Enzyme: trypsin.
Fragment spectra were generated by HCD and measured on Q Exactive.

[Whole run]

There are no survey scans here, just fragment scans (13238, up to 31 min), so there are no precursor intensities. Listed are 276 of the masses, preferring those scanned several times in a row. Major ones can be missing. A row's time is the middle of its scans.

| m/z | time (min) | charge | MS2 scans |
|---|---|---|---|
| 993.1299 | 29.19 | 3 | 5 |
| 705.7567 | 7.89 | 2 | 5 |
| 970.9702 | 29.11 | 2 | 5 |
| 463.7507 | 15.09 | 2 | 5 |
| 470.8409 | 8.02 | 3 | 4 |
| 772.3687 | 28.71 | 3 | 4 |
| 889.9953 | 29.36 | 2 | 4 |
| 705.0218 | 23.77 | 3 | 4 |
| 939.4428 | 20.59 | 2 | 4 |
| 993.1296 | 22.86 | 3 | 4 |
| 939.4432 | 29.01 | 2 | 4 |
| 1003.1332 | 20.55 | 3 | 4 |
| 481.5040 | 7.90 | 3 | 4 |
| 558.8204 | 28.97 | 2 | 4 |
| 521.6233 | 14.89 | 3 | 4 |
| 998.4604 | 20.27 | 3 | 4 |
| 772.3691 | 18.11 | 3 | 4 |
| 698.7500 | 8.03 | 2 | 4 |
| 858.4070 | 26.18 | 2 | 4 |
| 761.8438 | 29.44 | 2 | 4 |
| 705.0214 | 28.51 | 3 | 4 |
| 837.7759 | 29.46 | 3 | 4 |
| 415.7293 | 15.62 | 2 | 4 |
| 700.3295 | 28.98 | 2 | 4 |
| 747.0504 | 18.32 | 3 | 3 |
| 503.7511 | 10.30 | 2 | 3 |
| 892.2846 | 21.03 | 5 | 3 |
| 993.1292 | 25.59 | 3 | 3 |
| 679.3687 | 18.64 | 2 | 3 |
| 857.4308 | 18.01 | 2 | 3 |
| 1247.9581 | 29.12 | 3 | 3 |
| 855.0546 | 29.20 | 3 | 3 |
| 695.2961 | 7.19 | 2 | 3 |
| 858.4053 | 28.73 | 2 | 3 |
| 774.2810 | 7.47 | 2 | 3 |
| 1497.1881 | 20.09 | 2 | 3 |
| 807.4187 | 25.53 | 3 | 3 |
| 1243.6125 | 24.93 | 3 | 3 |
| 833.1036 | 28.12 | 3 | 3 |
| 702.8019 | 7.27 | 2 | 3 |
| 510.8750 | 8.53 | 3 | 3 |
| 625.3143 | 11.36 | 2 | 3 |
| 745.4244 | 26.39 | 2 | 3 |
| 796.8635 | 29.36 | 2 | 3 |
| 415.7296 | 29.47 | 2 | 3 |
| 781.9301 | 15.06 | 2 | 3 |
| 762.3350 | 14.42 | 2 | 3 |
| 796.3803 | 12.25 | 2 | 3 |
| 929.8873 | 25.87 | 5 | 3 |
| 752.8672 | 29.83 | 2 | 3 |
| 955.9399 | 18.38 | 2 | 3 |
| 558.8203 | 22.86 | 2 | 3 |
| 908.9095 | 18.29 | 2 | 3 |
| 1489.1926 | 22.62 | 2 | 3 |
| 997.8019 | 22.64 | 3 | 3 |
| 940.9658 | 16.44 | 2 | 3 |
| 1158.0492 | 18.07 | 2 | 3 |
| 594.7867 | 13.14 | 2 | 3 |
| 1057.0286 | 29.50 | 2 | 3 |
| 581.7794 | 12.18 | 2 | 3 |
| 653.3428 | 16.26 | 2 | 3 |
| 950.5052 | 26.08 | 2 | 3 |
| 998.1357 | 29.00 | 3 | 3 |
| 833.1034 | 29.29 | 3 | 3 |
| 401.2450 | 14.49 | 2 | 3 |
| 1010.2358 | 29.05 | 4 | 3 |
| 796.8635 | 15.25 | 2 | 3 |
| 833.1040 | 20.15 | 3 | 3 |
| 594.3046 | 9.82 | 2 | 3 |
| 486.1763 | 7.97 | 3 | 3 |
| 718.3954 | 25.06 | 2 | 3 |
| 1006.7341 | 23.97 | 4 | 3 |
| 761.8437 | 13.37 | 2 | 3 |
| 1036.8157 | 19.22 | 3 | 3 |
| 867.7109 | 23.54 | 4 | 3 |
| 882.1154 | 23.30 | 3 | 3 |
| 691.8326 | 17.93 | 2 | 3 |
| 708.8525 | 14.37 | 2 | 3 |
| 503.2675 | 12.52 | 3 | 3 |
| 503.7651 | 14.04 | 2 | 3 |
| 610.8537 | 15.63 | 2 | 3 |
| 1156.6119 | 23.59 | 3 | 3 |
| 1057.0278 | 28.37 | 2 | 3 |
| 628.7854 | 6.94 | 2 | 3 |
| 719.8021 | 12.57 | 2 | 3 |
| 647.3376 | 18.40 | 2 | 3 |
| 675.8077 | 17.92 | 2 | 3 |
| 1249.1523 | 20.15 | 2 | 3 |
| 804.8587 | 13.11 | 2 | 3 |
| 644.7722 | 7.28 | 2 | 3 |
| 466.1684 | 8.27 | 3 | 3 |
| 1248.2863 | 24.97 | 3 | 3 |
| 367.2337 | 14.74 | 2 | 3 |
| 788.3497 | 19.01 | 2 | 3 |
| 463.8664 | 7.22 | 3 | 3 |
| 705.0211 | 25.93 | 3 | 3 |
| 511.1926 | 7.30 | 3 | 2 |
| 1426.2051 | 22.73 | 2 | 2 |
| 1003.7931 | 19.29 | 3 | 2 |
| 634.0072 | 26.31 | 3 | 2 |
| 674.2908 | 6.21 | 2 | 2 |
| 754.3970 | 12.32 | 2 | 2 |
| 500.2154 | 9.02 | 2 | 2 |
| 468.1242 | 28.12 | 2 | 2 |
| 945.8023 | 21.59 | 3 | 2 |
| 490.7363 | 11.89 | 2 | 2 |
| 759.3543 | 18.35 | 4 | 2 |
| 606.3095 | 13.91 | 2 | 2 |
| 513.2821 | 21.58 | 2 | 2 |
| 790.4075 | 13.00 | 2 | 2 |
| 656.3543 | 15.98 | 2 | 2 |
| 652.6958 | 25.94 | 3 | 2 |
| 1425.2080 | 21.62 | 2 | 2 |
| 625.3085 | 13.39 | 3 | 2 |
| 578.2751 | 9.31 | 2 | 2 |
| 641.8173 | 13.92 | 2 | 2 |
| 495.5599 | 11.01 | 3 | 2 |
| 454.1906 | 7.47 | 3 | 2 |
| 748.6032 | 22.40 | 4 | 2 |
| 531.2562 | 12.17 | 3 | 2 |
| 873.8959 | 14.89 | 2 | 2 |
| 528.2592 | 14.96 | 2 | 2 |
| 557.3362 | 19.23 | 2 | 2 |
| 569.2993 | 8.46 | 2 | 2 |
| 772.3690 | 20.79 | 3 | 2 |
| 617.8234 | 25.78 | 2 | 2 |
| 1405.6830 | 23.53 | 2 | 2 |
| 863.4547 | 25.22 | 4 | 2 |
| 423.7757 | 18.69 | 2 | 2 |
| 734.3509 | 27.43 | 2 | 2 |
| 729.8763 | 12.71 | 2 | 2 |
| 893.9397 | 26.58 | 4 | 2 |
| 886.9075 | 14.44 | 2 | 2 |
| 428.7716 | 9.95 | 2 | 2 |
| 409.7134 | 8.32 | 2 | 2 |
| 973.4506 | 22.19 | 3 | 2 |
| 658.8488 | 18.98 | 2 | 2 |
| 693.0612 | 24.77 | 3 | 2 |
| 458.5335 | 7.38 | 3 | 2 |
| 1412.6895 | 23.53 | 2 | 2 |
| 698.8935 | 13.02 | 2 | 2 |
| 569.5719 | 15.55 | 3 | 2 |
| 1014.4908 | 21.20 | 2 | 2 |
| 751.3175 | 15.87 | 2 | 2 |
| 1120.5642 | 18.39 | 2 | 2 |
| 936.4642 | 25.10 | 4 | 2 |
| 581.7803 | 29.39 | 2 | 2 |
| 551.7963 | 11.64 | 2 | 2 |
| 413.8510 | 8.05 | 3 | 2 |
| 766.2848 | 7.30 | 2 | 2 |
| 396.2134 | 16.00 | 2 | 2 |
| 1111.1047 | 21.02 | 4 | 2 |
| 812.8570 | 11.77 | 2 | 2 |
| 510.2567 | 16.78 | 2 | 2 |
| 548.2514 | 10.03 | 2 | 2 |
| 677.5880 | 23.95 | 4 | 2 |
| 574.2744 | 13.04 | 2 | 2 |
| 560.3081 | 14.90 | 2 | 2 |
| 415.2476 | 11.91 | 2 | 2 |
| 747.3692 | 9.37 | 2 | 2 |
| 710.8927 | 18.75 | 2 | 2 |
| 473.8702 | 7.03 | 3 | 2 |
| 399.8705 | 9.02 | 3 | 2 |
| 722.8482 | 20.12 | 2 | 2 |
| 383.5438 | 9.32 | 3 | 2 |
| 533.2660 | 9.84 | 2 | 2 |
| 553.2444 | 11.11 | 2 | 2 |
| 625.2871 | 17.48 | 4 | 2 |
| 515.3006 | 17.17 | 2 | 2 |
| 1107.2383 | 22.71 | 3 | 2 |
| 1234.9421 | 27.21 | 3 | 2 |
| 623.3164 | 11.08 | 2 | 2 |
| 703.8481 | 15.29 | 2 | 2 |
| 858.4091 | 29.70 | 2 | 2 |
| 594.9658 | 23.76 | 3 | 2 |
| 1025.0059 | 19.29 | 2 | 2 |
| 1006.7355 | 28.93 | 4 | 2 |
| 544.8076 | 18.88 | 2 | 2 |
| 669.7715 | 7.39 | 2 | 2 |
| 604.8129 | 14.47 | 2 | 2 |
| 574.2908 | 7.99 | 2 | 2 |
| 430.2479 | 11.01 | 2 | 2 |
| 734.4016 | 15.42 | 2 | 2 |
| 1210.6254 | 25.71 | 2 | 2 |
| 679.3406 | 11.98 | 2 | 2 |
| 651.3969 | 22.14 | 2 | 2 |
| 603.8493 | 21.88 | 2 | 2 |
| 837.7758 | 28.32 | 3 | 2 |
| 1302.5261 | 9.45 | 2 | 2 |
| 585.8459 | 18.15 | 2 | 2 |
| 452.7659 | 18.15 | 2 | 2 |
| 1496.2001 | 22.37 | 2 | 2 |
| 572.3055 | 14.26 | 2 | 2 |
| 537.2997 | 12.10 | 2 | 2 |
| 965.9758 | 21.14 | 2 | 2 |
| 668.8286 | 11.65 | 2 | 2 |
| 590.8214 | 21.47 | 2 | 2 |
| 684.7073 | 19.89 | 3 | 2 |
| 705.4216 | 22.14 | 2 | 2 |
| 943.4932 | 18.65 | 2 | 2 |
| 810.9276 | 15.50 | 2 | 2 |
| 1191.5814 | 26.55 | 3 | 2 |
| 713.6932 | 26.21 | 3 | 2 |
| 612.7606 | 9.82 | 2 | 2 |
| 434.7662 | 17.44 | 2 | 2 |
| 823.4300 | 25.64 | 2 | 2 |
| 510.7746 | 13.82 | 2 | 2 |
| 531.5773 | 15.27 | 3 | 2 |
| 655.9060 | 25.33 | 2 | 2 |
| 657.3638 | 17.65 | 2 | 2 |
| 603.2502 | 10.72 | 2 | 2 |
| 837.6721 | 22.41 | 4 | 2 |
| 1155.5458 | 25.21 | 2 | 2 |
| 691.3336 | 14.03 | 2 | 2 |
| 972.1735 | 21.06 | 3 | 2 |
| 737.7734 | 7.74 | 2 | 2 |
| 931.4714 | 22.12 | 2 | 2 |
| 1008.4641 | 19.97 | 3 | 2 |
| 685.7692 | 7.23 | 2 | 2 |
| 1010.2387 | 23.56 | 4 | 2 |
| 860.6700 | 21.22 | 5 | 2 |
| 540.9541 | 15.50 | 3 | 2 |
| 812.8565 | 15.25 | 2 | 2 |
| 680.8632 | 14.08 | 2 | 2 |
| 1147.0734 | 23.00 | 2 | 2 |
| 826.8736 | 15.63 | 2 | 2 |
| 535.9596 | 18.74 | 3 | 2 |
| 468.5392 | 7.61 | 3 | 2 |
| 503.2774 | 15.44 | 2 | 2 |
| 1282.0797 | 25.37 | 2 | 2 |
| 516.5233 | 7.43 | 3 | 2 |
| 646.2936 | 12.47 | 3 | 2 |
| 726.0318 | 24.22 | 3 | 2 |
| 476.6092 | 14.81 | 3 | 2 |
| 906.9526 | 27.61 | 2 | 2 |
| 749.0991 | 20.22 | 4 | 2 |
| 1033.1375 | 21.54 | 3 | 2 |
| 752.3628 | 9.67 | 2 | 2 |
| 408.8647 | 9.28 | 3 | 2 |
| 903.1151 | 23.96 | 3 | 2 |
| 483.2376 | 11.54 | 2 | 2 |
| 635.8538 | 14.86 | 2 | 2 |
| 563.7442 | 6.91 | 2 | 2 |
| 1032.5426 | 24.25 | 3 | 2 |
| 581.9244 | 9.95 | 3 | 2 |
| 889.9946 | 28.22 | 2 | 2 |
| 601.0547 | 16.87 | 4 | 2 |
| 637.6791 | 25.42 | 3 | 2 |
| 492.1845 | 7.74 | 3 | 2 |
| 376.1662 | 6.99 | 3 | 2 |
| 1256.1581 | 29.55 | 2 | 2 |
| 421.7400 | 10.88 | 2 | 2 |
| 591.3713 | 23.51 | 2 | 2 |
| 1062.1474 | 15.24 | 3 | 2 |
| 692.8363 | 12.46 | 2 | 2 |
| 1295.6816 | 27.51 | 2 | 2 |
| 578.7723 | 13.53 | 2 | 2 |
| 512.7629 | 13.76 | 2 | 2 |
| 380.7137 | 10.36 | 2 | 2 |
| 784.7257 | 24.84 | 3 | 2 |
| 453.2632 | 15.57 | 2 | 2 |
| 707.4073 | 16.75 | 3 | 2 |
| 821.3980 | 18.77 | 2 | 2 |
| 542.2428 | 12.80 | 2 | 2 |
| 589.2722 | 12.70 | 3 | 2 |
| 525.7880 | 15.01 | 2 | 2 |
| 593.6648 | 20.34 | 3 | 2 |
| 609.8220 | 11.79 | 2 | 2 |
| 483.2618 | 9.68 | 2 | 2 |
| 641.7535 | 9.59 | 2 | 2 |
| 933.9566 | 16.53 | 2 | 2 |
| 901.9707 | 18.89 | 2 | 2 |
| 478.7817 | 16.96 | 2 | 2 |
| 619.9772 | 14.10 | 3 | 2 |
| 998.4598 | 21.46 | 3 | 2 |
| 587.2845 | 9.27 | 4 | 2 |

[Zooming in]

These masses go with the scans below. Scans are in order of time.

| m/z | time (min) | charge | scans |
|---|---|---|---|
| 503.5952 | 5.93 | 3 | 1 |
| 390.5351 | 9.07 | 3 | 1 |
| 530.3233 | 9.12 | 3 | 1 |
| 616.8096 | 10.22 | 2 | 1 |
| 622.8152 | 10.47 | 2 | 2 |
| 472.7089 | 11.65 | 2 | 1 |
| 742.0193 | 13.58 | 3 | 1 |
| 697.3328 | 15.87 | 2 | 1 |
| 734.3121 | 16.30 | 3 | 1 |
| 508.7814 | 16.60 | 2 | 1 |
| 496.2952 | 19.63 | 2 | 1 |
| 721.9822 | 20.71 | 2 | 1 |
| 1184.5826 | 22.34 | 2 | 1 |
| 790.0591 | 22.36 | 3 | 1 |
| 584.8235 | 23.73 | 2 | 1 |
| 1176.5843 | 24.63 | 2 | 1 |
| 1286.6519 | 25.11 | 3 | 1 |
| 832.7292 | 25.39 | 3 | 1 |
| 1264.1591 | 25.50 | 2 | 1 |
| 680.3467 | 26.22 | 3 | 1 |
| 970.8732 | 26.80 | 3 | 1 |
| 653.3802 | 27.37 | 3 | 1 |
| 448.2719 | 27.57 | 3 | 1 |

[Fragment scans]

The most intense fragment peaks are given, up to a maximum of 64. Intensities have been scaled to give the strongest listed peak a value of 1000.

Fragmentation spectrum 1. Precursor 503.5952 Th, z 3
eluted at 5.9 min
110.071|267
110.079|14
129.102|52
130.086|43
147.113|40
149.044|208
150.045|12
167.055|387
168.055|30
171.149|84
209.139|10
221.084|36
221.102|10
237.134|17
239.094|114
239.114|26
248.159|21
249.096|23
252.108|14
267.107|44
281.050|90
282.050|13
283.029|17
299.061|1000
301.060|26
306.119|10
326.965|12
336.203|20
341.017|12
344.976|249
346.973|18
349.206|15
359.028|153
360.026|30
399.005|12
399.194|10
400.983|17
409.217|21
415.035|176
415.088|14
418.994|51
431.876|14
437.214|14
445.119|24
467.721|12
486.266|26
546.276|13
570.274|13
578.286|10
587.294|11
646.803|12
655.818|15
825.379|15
Ion assignments: 110.071 imm. H; 129.102 y1-18; 130.086 y1-17; 147.113 y1; 171.149 a2; 248.159 y2; 336.203 b3; 349.206 y3; 486.266 y4; 578.286 y10-18^2; 587.294 y10^2; 655.818 y11^2
Putative IDs:
1. VVHEGLHNHHTTK [fairly high]

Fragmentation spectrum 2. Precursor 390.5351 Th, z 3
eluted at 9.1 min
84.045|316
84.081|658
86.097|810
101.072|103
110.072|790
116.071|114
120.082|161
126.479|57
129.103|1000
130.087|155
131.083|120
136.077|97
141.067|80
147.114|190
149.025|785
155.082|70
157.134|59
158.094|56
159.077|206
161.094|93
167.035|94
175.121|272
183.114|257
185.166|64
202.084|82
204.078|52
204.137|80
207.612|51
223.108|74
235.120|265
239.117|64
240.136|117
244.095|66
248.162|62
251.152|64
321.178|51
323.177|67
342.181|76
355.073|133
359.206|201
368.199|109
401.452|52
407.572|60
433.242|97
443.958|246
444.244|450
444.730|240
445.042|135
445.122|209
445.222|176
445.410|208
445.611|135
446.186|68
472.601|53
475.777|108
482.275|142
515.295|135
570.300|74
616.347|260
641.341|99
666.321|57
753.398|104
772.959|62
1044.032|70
Ion assignments: 84.081 imm. K-17; 86.097 imm. L/I; 110.072 imm. H; 129.103 y1-18; 130.087 y1-17; 131.083 a2; 141.067 b2-18; 147.114 y1; 159.077 b2; 204.137 y2; 244.095 internal GAD; 321.178 y7^2; 433.242 y5; 570.300 y6; 641.341 y7
Putative IDs:
1. TGADAIAHGATGK [high]

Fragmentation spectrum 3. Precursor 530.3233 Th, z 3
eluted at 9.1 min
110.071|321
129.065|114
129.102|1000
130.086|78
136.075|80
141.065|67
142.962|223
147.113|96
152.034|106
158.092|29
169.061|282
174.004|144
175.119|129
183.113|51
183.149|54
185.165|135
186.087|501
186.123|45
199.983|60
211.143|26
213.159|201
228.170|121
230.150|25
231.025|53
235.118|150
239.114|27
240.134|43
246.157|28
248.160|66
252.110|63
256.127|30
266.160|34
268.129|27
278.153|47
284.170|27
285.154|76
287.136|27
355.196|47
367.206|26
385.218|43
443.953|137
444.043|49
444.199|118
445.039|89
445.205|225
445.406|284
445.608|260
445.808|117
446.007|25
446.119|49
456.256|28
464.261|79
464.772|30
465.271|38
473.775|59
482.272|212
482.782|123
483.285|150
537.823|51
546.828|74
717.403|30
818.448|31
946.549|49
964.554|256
Ion assignments: 110.071 imm. H; 129.102 y1-18; 130.086 y1-17; 147.113 y1; 158.092 a2; 169.061 b2-17; 186.087 b2; 230.150 y2-18; 248.160 y2; 256.127 internal PGT; 268.129 b3-17; 285.154 b3; 355.196 internal PGTV; 367.206 y3-18; 385.218 y3; 464.261 y4-18; 473.775 y9-18^2; 482.272 y4; 482.782 y9^2; 483.285 y9^2 13C; 537.823 y10-18^2; 546.828 y10^2; 946.549 y9-18; 964.554 y9
Putative IDs:
1. GQVLVKPGTVKPHTK [high]

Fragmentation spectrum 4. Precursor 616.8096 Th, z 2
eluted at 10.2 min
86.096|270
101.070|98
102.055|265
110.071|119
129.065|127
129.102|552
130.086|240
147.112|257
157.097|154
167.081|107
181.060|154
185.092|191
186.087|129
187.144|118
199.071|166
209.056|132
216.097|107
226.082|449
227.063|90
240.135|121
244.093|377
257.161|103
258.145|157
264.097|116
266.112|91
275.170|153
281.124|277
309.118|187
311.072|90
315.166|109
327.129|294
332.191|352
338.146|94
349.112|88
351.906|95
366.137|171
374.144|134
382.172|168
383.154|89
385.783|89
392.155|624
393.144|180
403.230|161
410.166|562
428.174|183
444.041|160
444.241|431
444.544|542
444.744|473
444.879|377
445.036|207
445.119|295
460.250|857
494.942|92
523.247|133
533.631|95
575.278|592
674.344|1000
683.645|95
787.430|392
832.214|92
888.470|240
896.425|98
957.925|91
Ion assignments: 86.096 imm. L/I; 101.070 imm. Q; 102.055 a1; 129.065 internal GA; 129.102 y1-18; 130.086 y1-17; 147.112 y1; 186.087 internal GQ; 216.097 a2; 226.082 b2-18; 227.063 b2-17; 244.093 b2; 257.161 y2-18; 258.145 y2-17; 275.170 y2; 315.166 y3-17; 327.129 b3-18; 332.191 y3; 403.230 y4; 428.174 b4-18; 444.744 y9^2; 460.250 y5; 575.278 y6; 674.344 y7; 787.430 y8; 888.470 y9
Putative IDs:
1. ENTTIVDGAGQK [high]

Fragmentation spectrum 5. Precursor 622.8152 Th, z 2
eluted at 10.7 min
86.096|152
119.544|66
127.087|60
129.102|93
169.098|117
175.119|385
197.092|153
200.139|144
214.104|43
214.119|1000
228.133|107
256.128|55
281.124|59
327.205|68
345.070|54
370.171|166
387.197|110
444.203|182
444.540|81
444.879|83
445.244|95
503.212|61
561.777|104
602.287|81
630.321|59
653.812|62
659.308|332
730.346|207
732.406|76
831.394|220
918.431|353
Ion assignments: 86.096 imm. L/I; 169.098 internal AP; 175.119 y1; 197.092 b2-17; 200.139 internal NI-28; 214.119 b2; 228.133 internal NI; 256.128 internal SAP; 327.205 b3; 370.171 y3-17; 387.197 y3; 602.287 y6; 659.308 y7; 730.346 y8; 831.394 y9; 918.431 y10
Putative IDs:
1. VNISTAGGSAPDR [high]

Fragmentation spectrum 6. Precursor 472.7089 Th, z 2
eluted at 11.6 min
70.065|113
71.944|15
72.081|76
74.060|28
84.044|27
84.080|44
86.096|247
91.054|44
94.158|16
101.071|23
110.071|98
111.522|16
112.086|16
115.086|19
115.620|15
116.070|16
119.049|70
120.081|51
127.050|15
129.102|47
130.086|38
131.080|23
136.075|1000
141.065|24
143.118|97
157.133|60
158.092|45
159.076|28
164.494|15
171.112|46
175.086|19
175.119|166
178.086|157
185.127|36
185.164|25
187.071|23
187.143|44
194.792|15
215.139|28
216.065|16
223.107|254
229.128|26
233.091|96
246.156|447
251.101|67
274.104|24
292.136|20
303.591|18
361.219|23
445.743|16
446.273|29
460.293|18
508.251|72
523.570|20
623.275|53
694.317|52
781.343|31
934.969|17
Ion assignments: 120.081 imm. F; 131.080 internal SA-28; 136.075 imm. Y; 141.065 internal SA-18; 159.076 internal SA; 187.071 internal AD; 223.107 a2; 229.128 y2-17; 233.091 b2-18; 246.156 y2; 251.101 b2; 274.104 internal SAD; 508.251 y4; 623.275 y5; 694.317 y6; 781.343 y7
Putative IDs:
1. YSADFDGR(me) [very low]
2. YSADFD(me)GR [very low]

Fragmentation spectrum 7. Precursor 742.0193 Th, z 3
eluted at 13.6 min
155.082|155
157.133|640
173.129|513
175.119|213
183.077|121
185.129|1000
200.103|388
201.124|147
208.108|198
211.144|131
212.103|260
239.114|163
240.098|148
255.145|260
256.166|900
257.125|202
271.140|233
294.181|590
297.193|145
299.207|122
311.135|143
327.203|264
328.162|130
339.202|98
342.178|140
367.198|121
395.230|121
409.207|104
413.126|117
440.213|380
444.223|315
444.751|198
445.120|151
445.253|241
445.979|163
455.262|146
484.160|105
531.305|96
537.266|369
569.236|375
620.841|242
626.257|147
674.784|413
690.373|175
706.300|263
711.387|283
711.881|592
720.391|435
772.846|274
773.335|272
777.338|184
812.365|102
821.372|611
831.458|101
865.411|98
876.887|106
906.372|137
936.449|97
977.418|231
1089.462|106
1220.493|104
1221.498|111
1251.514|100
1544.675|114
Ion assignments: 157.133 a2; 185.129 b2; 212.103 internal PGG; 256.166 b3; 271.140 internal AAQ; 294.181 y2; 299.207 a4; 327.203 b4; 328.162 internal AQQ; 409.207 y3; 413.126 internal HC(cam)D; 440.213 internal PGGLD; 455.262 b5; 484.160 internal AHC(cam)D; 537.266 internal PPGGLD; 569.236 y4; 706.300 y5; 772.846 y14^2; 777.338 y6; 812.365 y15-18^2; 821.372 y15^2; 876.887 y16-17^2; 906.372 y7; 977.418 y8; 1220.493 y10; 1221.498 y10 13C; 1544.675 y14
Putative IDs:
1. ALAAQQPPGGLDQAEAHC(cam)DFK [high]

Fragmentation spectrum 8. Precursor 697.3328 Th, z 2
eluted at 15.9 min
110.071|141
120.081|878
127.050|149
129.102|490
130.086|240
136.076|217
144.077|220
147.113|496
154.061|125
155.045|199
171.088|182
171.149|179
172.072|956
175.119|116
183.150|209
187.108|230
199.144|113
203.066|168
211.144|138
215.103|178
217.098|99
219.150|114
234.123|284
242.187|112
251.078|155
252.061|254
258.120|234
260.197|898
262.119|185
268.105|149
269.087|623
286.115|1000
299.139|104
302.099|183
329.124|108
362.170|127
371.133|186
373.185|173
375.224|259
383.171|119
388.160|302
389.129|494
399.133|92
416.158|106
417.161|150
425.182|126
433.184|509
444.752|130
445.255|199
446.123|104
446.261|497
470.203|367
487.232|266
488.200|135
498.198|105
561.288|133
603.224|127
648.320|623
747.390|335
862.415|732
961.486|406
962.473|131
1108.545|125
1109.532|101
Ion assignments: 120.081 imm. F; 129.102 y1-18; 130.086 y1-17; 144.077 a2; 147.113 y1; 154.061 b2-18; 155.045 b2-17; 172.072 b2; 187.108 internal VS; 203.066 internal SD; 215.103 internal VD; 234.123 internal NF-28; 242.187 y2-18; 258.120 a3; 260.197 y2; 262.119 internal NF; 268.105 b3-18; 269.087 b3-17; 286.115 b3; 302.099 internal DAD; 362.170 internal FVD; 375.224 y3; 389.129 internal SDAD; 416.158 b4-17; 417.161 internal DVSD; 433.184 b4; 446.261 y4; 561.288 y5; 648.320 y6; 747.390 y7; 862.415 y8; 961.486 y9; 1108.545 y10
Putative IDs:
1. NGNFVDVSDADLK [high]

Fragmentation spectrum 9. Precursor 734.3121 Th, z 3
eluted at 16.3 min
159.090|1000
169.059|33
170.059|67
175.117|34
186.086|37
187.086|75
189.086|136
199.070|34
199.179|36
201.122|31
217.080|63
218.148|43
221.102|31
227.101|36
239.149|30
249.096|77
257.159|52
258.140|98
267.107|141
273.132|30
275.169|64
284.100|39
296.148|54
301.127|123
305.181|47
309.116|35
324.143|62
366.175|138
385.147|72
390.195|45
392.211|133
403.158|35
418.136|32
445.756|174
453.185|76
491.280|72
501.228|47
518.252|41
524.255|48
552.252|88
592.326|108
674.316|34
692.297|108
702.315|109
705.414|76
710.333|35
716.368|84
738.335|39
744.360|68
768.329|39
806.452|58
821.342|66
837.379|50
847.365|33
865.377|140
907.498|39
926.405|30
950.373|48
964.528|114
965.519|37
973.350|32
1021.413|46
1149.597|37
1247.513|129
Ion assignments: 159.090 imm. W; 187.086 y3-17^2; 189.086 a2; 199.070 b2-18; 217.080 b2; 227.101 internal PE; 249.096 internal EH-18; 257.159 y2-18; 258.140 y2-17; 267.107 internal EH; 275.169 y2; 296.148 internal HW-28; 324.143 internal HW; 366.175 internal VEH; 385.147 b3-18; 390.195 y3; 403.158 b3; 418.136 internal C(pam)QD; 453.185 internal EHW; 501.228 y4-17; 518.252 y4; 552.252 internal WVEH; 692.297 y5; 768.329 b6; 821.342 y6; 950.373 y7; 1021.413 y8; 1247.513 y10
Putative IDs:
1. DTWVEHWPEAEEC(pam)QDQK [fairly high]

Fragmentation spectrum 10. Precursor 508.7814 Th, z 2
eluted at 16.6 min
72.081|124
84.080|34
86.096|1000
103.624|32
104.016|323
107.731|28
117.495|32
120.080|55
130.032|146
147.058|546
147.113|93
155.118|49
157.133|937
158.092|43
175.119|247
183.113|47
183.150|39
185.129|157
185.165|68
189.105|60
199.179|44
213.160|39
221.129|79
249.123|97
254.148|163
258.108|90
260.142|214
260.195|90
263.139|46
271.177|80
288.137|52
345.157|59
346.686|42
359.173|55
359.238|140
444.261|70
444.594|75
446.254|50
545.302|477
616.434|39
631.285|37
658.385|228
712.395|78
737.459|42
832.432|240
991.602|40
Ion assignments: -
Putative IDs: no peptide assigned

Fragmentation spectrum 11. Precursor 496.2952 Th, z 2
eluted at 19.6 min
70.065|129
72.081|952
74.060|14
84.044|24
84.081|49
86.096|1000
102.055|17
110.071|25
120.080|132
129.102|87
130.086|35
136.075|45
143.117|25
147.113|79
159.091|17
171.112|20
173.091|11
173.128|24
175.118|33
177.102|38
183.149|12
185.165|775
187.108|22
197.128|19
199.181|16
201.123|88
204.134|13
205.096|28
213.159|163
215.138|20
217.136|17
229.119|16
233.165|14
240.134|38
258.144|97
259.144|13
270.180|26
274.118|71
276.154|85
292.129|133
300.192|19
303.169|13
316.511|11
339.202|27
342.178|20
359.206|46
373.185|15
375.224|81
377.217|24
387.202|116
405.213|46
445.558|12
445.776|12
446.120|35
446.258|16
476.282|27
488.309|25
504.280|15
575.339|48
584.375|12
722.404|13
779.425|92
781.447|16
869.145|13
Ion assignments: 72.081 imm. V; 84.044 imm. E-18; 84.081 imm. K-17; 86.096 imm. L/I; 102.055 imm. E; 120.080 imm. F; 129.102 y1-18; 130.086 y1-17; 143.117 internal LG-28; 147.113 y1; 171.112 internal LG; 173.128 internal SL-28; 177.102 internal GF-28; 185.165 a2; 201.123 internal SL; 205.096 internal GF; 213.159 b2; 229.119 internal VE; 258.144 y2-18; 270.180 b3; 274.118 internal GFS-18; 276.154 y2; 292.129 internal GFS; 300.192 internal SLV; 375.224 y3; 405.213 internal LGFS; 476.282 a5; 488.309 y4; 504.280 b5; 575.339 y5; 722.404 y6; 779.425 y7
Putative IDs:
1. VLGFSLVEK [high]

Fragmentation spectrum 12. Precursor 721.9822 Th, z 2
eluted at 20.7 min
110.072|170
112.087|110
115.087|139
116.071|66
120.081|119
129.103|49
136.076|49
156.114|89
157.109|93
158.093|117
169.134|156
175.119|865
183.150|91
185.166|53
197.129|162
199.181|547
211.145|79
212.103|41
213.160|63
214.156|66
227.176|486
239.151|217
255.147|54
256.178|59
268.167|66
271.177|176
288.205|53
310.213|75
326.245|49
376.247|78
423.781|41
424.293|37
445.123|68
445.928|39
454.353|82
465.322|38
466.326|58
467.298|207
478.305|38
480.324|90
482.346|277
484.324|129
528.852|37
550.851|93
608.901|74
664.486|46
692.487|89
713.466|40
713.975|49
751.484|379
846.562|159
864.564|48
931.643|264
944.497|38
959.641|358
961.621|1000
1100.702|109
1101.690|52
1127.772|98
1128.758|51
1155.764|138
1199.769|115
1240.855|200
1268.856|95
Ion assignments: 112.087 imm. R-17; 157.109 y1-18; 158.093 y1-17; 169.134 internal PV-28; 175.119 y1; 183.150 internal PL-28; 185.166 internal IV-28; 197.129 internal PV; 199.181 a2; 211.145 internal PL; 213.160 internal IV; 227.176 b2; 256.178 internal VR; 268.167 internal LPG; 271.177 y2-17; 288.205 y2; 310.213 internal LPV; 326.245 b3; 376.247 y7^2; 423.781 b8^2; 454.353 a4; 465.322 b4-17; 467.298 y4-17; 478.305 internal PLPGL; 480.324 b9^2; 482.346 b4; 484.324 y4; 528.852 b10^2; 550.851 y10-17^2; 608.901 y11^2; 664.486 a6; 692.487 b6; 713.466 precursor-17^2; 751.484 y7; 846.562 b8; 864.564 y8; 931.643 a9; 959.641 b9; 961.621 y9; 1100.702 y10-17; 1127.772 a11; 1155.764 b11; 1199.769 y11-17; 1240.855 a12; 1268.856 b12
Putative IDs:
1. LIVRPLPGLPVIR [high]

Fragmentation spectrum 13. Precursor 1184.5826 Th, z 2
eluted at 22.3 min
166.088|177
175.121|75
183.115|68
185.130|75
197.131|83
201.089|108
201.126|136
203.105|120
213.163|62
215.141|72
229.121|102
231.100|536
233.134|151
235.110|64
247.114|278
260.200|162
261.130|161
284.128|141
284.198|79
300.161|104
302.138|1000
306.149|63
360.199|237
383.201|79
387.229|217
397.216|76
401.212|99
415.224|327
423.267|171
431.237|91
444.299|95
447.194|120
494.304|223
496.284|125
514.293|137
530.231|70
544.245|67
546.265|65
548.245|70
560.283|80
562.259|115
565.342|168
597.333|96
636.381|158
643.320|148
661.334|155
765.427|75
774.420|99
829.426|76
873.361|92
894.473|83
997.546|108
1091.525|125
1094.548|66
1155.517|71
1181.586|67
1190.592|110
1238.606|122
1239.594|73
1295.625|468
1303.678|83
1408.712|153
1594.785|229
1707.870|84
Ion assignments: 185.130 internal AI; 201.089 internal EA; 203.105 a2; 213.163 internal IV; 231.100 b2; 233.134 internal M(ox)I-28; 235.110 internal AY; 247.114 internal VM(ox); 260.200 y2; 261.130 internal M(ox)I; 284.128 b3-18; 284.198 internal AIV; 300.161 internal IGE; 302.138 b3; 306.149 internal AAY; 360.199 internal IVM(ox); 387.229 a4; 397.216 b4-18; 415.224 b4; 423.267 y3; 431.237 internal AIVM(ox); 447.194 internal M(ox)IGE; 494.304 y4; 496.284 b5-18; 514.293 b5; 565.342 y5; 597.333 b6-64; 636.381 y6; 643.320 b6-18; 661.334 b6; 765.427 y7; 774.420 b7; 894.473 y8; 1094.548 y10; 1181.586 y11; 1238.606 y12; 1295.625 y13; 1408.712 y14; 1594.785 y16; 1707.870 y17
Putative IDs:
1. TEAIVM(ox)IGEIGGSAEEEAAAYIK [high]

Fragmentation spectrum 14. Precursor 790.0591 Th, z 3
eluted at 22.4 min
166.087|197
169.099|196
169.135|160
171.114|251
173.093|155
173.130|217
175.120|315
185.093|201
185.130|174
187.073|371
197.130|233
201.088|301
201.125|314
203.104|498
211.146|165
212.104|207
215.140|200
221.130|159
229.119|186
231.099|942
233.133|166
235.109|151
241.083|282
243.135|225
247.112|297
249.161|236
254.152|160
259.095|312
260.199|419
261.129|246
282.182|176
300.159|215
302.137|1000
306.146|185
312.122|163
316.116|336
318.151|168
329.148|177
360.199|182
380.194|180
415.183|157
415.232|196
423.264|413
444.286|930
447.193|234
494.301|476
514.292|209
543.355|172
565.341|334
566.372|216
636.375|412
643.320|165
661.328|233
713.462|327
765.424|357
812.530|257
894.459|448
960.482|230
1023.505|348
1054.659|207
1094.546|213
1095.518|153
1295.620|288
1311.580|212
The same neutral mass as scan 13, in a different charge state and at about the same time. The peaks in common include that scan's y3, y4, y5, y6, y7, y8, y10 and y13.
Ion assignments: 203.104 a2; 231.099 b2; 260.199 y2; 300.159 internal IGE; 302.137 b3; 306.146 internal AAY; 318.151 internal M(ox)IG; 360.199 internal IVM(ox); 423.264 y3; 447.193 internal M(ox)IGE; 494.301 y4; 514.292 b5; 565.341 y5; 636.375 y6; 643.320 b6-18; 661.328 b6; 765.424 y7; 894.459 y8; 960.482 b9; 1023.505 y9; 1094.546 y10; 1295.620 y13
Putative IDs:
1. TEAIVM(ox)IGEIGGSAEEEAAAYIK [high]

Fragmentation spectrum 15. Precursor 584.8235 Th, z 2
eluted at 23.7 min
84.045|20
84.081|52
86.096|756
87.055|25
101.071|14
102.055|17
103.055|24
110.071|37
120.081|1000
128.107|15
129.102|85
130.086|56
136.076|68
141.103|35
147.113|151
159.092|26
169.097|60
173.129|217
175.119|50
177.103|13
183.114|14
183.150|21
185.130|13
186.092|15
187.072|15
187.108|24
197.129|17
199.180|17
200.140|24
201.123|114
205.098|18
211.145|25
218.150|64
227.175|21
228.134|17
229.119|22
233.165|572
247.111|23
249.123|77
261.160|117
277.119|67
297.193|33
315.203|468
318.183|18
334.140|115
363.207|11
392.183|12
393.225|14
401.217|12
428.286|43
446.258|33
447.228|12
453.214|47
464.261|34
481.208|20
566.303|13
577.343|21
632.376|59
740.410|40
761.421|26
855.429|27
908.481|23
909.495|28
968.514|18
Ion assignments: 84.045 imm. E-18; 84.081 imm. K-17; 86.096 imm. L/I; 102.055 imm. E; 120.081 imm. F; 129.102 y1-18; 130.086 y1-17; 141.103 internal PA-28; 147.113 y1; 169.097 internal PA; 177.103 internal GF-28; 183.150 internal LP-28; 187.072 internal EG; 200.140 y2-18; 201.123 y2-17; 205.098 internal GF; 211.145 internal LP; 218.150 y2; 233.165 a2; 249.123 internal FE-28; 261.160 b2; 277.119 internal FE; 297.193 y3-18; 315.203 y3; 318.183 internal GFL; 334.140 internal FEG; 428.286 y4; 481.208 internal FEGF; 632.376 y6; 761.421 y7; 908.481 y8
Putative IDs:
1. FIFEGFLPAK [fairly high]

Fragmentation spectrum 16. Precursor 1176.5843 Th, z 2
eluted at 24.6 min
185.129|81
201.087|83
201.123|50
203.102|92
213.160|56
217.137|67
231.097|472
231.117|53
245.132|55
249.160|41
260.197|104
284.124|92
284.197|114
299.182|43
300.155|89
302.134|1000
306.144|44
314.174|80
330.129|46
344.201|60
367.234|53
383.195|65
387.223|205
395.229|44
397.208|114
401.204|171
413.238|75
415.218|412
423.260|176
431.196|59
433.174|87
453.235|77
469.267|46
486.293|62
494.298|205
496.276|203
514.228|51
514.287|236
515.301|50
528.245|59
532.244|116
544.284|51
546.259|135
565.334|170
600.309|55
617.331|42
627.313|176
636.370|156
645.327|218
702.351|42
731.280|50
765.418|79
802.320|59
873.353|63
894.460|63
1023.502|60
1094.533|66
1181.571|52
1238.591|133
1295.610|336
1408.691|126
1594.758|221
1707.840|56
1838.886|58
Relative to scan 13, this peptide measures about 16.00 Da lighter. Shared peaks include that scan's y8, y10, y11, y12, y13, y14, y16 and y17. Shifted by that mass: scan 13's b6 to 645.327.
Ion assignments: 185.129 internal AI; 201.087 internal EA; 203.102 a2; 213.160 internal IV; 217.137 internal MI-28; 231.097 b2; 231.117 internal VM; 245.132 internal MI; 260.197 y2; 284.124 b3-18; 284.197 internal AIV; 300.155 internal IGE; 302.134 b3; 306.144 internal AAY; 314.174 internal EAI; 330.129 internal AEE; 344.201 internal IVM; 387.223 a4; 397.208 b4-18; 413.238 internal EAIV; 415.218 b4; 423.260 y3; 431.196 internal MIGE; 486.293 a5; 494.298 y4; 496.276 b5-18; 514.287 b5; 565.334 y5; 617.331 a6; 627.313 b6-18; 636.370 y6; 645.327 b6; 765.418 y7; 894.460 y8; 1023.502 y9; 1094.533 y10; 1181.571 y11; 1238.591 y12; 1295.610 y13; 1408.691 y14; 1594.758 y16; 1707.840 y17; 1838.886 y18
Putative IDs:
1. TEAIVMIGEIGGSAEEEAAAYIK [high]

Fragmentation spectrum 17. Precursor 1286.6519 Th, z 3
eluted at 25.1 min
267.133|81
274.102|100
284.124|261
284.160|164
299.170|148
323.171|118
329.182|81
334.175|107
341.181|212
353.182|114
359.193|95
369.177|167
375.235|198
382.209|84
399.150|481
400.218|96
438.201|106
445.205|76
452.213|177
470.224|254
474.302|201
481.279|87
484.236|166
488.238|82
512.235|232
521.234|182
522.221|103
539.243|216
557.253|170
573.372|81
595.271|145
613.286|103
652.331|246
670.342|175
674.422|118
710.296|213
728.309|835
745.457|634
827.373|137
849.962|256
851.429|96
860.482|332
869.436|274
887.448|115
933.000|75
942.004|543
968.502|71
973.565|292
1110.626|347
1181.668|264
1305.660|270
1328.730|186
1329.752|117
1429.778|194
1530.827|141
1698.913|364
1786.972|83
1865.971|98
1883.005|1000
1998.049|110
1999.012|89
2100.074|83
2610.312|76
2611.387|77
Ion assignments: 274.102 b3; 284.124 internal PAD; 299.170 internal QAV; 329.182 internal SIQ; 334.175 internal AVY; 353.182 internal PSPA; 359.193 internal GSIT; 369.177 b4-18; 375.235 y3; 399.150 internal PADD; 400.218 internal SIQA; 470.224 b5-18; 474.302 y4; 488.238 b5; 512.235 internal PADDL; 557.253 b6-18; 573.372 y5; 613.286 internal PADDLT; 670.342 b7-18; 674.422 y6; 745.457 y7; 849.962 y16^2; 860.482 y8; 869.436 b9-18; 887.448 b9; 933.000 y18-18^2; 942.004 y18^2; 968.502 b10-18; 973.565 y9; 1110.626 y10; 1181.668 y11; 1305.660 y25^2; 1328.730 y12; 1429.778 y13; 1530.827 y14; 1698.913 y16; 1865.971 y18-17; 1883.005 y18; 1998.049 y19; 2610.312 y25
Putative IDs:
1. EGSITSIQAVYVPADDLTDPSPATTFAHLDATVVLSR [high]

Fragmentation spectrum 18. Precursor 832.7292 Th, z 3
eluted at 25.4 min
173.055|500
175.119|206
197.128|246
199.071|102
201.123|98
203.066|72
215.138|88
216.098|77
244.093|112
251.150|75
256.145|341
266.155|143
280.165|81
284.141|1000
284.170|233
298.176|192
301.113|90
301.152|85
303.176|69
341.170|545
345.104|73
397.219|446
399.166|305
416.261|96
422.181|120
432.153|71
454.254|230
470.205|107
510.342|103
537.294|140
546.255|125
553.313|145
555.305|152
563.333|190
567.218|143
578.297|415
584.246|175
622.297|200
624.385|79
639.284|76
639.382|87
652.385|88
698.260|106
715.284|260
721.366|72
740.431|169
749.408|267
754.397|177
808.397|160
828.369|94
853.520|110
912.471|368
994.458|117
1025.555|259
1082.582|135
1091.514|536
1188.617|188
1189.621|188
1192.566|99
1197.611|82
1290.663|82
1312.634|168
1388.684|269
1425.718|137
Ion assignments: 173.055 b2; 216.098 a3; 244.093 b3; 284.170 y2; 510.342 y4; 639.382 y5; 740.431 y6; 853.520 y7; 1025.555 y9; 1082.582 y10; 1197.611 y11; 1312.634 y12; 1425.718 y13
Putative IDs:
1. DGAPWDANMILDDGGDLTELLHK [high]

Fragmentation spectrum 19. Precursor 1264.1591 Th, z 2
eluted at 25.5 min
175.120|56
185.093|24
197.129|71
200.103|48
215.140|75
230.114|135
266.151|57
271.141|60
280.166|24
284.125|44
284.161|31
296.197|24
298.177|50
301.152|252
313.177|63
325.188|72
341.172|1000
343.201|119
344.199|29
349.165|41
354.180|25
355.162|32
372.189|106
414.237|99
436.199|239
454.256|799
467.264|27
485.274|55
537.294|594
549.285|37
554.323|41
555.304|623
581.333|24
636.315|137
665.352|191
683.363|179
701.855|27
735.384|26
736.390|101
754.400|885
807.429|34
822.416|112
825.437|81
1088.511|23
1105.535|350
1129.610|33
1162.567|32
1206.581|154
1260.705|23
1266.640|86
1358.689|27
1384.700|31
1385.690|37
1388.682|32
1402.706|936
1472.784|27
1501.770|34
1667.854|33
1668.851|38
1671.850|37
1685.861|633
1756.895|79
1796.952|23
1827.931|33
Ion assignments: -
Putative IDs: no peptide assigned

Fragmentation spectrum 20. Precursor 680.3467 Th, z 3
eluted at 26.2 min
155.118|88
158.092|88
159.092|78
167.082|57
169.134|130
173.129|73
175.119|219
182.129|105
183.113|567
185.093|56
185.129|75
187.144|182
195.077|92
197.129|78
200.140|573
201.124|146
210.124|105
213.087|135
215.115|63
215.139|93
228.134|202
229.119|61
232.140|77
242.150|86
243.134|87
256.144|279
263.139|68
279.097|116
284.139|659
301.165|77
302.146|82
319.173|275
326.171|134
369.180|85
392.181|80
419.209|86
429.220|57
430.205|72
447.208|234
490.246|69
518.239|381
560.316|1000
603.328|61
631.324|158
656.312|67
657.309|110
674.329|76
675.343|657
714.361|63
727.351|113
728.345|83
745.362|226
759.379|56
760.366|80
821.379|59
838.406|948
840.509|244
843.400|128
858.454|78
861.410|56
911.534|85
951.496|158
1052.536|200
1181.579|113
Ion assignments: 158.092 y1-17; 159.092 imm. W; 169.134 internal VP-28; 175.119 y1; 185.129 internal AL; 187.144 internal TL-28; 197.129 internal VP; 200.140 a2; 201.124 internal DL-28; 210.124 b2-18; 215.115 y2-17; 215.139 internal TL; 228.134 b2; 229.119 internal DL; 232.140 y2; 242.150 internal LQ; 243.134 internal LE; 256.144 internal PW-28; 279.097 internal YD; 284.139 internal PW; 301.165 y3-18; 302.146 y3-17; 319.173 y3; 392.181 internal LYD; 429.220 y4-18; 430.205 y4-17; 518.239 internal PWYA; 560.316 y5; 631.324 internal PWYAL; 657.309 b5-17; 674.329 b5; 675.343 y6; 727.351 b6-18; 728.345 b6-17; 745.362 b6; 760.366 internal PWYALE; 821.379 y7-17; 838.406 y7; 858.454 b7; 951.496 y8; 1052.536 y9; 1181.579 y10
Putative IDs:
1. QVPWYALETLYDLQSGR [high]

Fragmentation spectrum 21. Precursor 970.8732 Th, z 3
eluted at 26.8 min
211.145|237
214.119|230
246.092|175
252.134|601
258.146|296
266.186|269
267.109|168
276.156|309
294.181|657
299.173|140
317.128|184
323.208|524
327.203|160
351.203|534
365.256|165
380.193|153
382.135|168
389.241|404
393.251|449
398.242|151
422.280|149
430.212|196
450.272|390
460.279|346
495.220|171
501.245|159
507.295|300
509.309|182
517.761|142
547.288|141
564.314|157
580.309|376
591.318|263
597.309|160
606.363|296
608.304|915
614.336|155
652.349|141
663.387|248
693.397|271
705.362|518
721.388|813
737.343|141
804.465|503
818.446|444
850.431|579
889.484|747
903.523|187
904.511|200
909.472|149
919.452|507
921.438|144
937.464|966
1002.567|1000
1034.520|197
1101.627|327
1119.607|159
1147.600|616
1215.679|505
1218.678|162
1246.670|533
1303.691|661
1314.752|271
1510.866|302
Ion assignments: 211.145 internal PL; 214.119 internal VN; 246.092 internal NM; 252.134 internal GPP; 258.146 y2-18; 267.109 internal EH; 276.156 y2; 294.181 internal PPV; 299.173 internal ALN; 317.128 internal NMA; 327.203 internal NVL; 351.203 internal VGPP; 380.193 internal EHI; 382.135 internal DEH; 389.241 y3; 393.251 internal PPVV; 398.242 internal NVLA; 430.212 internal ALNM; 460.279 y4; 495.220 internal LDEH; 507.295 internal PPVVN; 509.309 internal PVVNV; 517.761 b9^2; 580.309 a5; 591.318 y5; 606.363 internal PPVVNV; 608.304 b5; 652.349 b12^2; 693.397 a6; 705.362 y6; 721.388 b6; 804.465 y15^2; 818.446 y7; 850.431 b7; 889.484 y8; 909.472 a8; 919.452 b8-18; 937.464 b8; 1002.567 y9; 1034.520 b9; 1101.627 y10; 1119.607 a10; 1147.600 b10; 1215.679 y11; 1218.678 a11; 1246.670 b11; 1303.691 b12; 1314.752 y12; 1510.866 y14
Putative IDs:
1. LLDEHIESPLVGPPVVNVLALNMALEK [high]

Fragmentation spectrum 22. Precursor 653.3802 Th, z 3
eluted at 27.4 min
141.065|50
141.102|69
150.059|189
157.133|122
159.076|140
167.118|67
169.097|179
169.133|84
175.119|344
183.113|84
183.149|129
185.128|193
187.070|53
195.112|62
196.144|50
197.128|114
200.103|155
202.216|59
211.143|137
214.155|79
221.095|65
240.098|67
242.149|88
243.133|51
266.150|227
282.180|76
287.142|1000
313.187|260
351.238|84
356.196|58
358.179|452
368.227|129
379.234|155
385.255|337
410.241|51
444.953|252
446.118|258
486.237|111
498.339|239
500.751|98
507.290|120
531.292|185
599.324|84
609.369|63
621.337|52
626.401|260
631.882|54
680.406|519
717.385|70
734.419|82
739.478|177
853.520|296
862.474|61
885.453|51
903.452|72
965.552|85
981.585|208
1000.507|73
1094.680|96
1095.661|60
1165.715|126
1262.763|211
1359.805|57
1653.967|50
Ion assignments: 141.102 internal PA-28; 157.133 internal LA-28; 167.118 internal PP-28; 169.097 internal PA; 175.119 y1; 183.149 internal LP-28; 185.128 internal LA; 195.112 internal PP; 200.103 internal AQ; 211.143 internal LP; 214.155 internal QL-28; 242.149 internal QL; 266.150 internal PPA; 282.180 internal PAL; 287.142 b2; 313.187 internal LAQ; 358.179 b3; 368.227 y3-17; 379.234 internal LPPA; 385.255 y3; 410.241 internal AQLP; 486.237 b4; 498.339 y4; 507.290 internal PPALQ; 599.324 b5; 609.369 y5-17; 621.337 internal PPALQN; 626.401 y5; 631.882 y11^2; 680.406 y12^2; 739.478 y6; 853.520 y7; 981.585 y8; 1094.680 y9; 1165.715 y10; 1262.763 y11; 1359.805 y12
Putative IDs:
1. (ac)-MLAQLPPALQNLQLPLR [high]

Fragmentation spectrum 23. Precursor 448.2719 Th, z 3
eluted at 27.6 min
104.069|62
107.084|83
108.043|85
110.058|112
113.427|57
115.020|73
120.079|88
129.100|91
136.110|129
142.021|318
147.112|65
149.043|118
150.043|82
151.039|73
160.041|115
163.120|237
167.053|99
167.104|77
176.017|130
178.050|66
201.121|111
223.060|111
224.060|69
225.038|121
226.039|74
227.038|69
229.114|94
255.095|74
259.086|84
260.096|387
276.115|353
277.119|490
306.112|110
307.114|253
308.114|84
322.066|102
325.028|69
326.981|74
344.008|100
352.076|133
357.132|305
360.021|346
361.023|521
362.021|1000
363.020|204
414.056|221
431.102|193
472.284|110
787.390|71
Ion assignments: -
Putative IDs: unassigned

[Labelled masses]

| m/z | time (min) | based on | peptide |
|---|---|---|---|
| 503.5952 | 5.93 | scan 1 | VVHEGLHNHHTTK |
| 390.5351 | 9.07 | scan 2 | TGADAIAHGATGK |
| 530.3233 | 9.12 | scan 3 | GQVLVKPGTVKPHTK |
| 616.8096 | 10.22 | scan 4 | ENTTIVDGAGQK |
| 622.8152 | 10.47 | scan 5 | VNISTAGGSAPDR |
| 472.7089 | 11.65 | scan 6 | YSADFDGR(me) (only a guess) |
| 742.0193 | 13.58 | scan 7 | ALAAQQPPGGLDQAEAHC(cam)DFK |
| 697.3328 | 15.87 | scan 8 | NGNFVDVSDADLK |
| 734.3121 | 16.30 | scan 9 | DTWVEHWPEAEEC(pam)QDQK |
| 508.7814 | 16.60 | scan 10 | not assigned |
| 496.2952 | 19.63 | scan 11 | VLGFSLVEK |
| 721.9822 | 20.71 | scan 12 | LIVRPLPGLPVIR |
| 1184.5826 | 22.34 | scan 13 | TEAIVM(ox)IGEIGGSAEEEAAAYIK |
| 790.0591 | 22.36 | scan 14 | TEAIVM(ox)IGEIGGSAEEEAAAYIK |
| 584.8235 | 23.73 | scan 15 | FIFEGFLPAK |
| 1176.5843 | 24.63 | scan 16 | TEAIVMIGEIGGSAEEEAAAYIK |
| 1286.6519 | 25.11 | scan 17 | EGSITSIQAVYVPADDLTDPSPATTFAHLDATVVLSR |
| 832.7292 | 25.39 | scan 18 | DGAPWDANMILDDGGDLTELLHK |
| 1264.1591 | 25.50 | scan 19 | not assigned |
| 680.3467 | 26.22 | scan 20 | QVPWYALETLYDLQSGR |
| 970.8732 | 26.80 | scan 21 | LLDEHIESPLVGPPVVNVLALNMALEK |
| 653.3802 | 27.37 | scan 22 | (ac)-MLAQLPPALQNLQLPLR |
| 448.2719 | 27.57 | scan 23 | not assigned |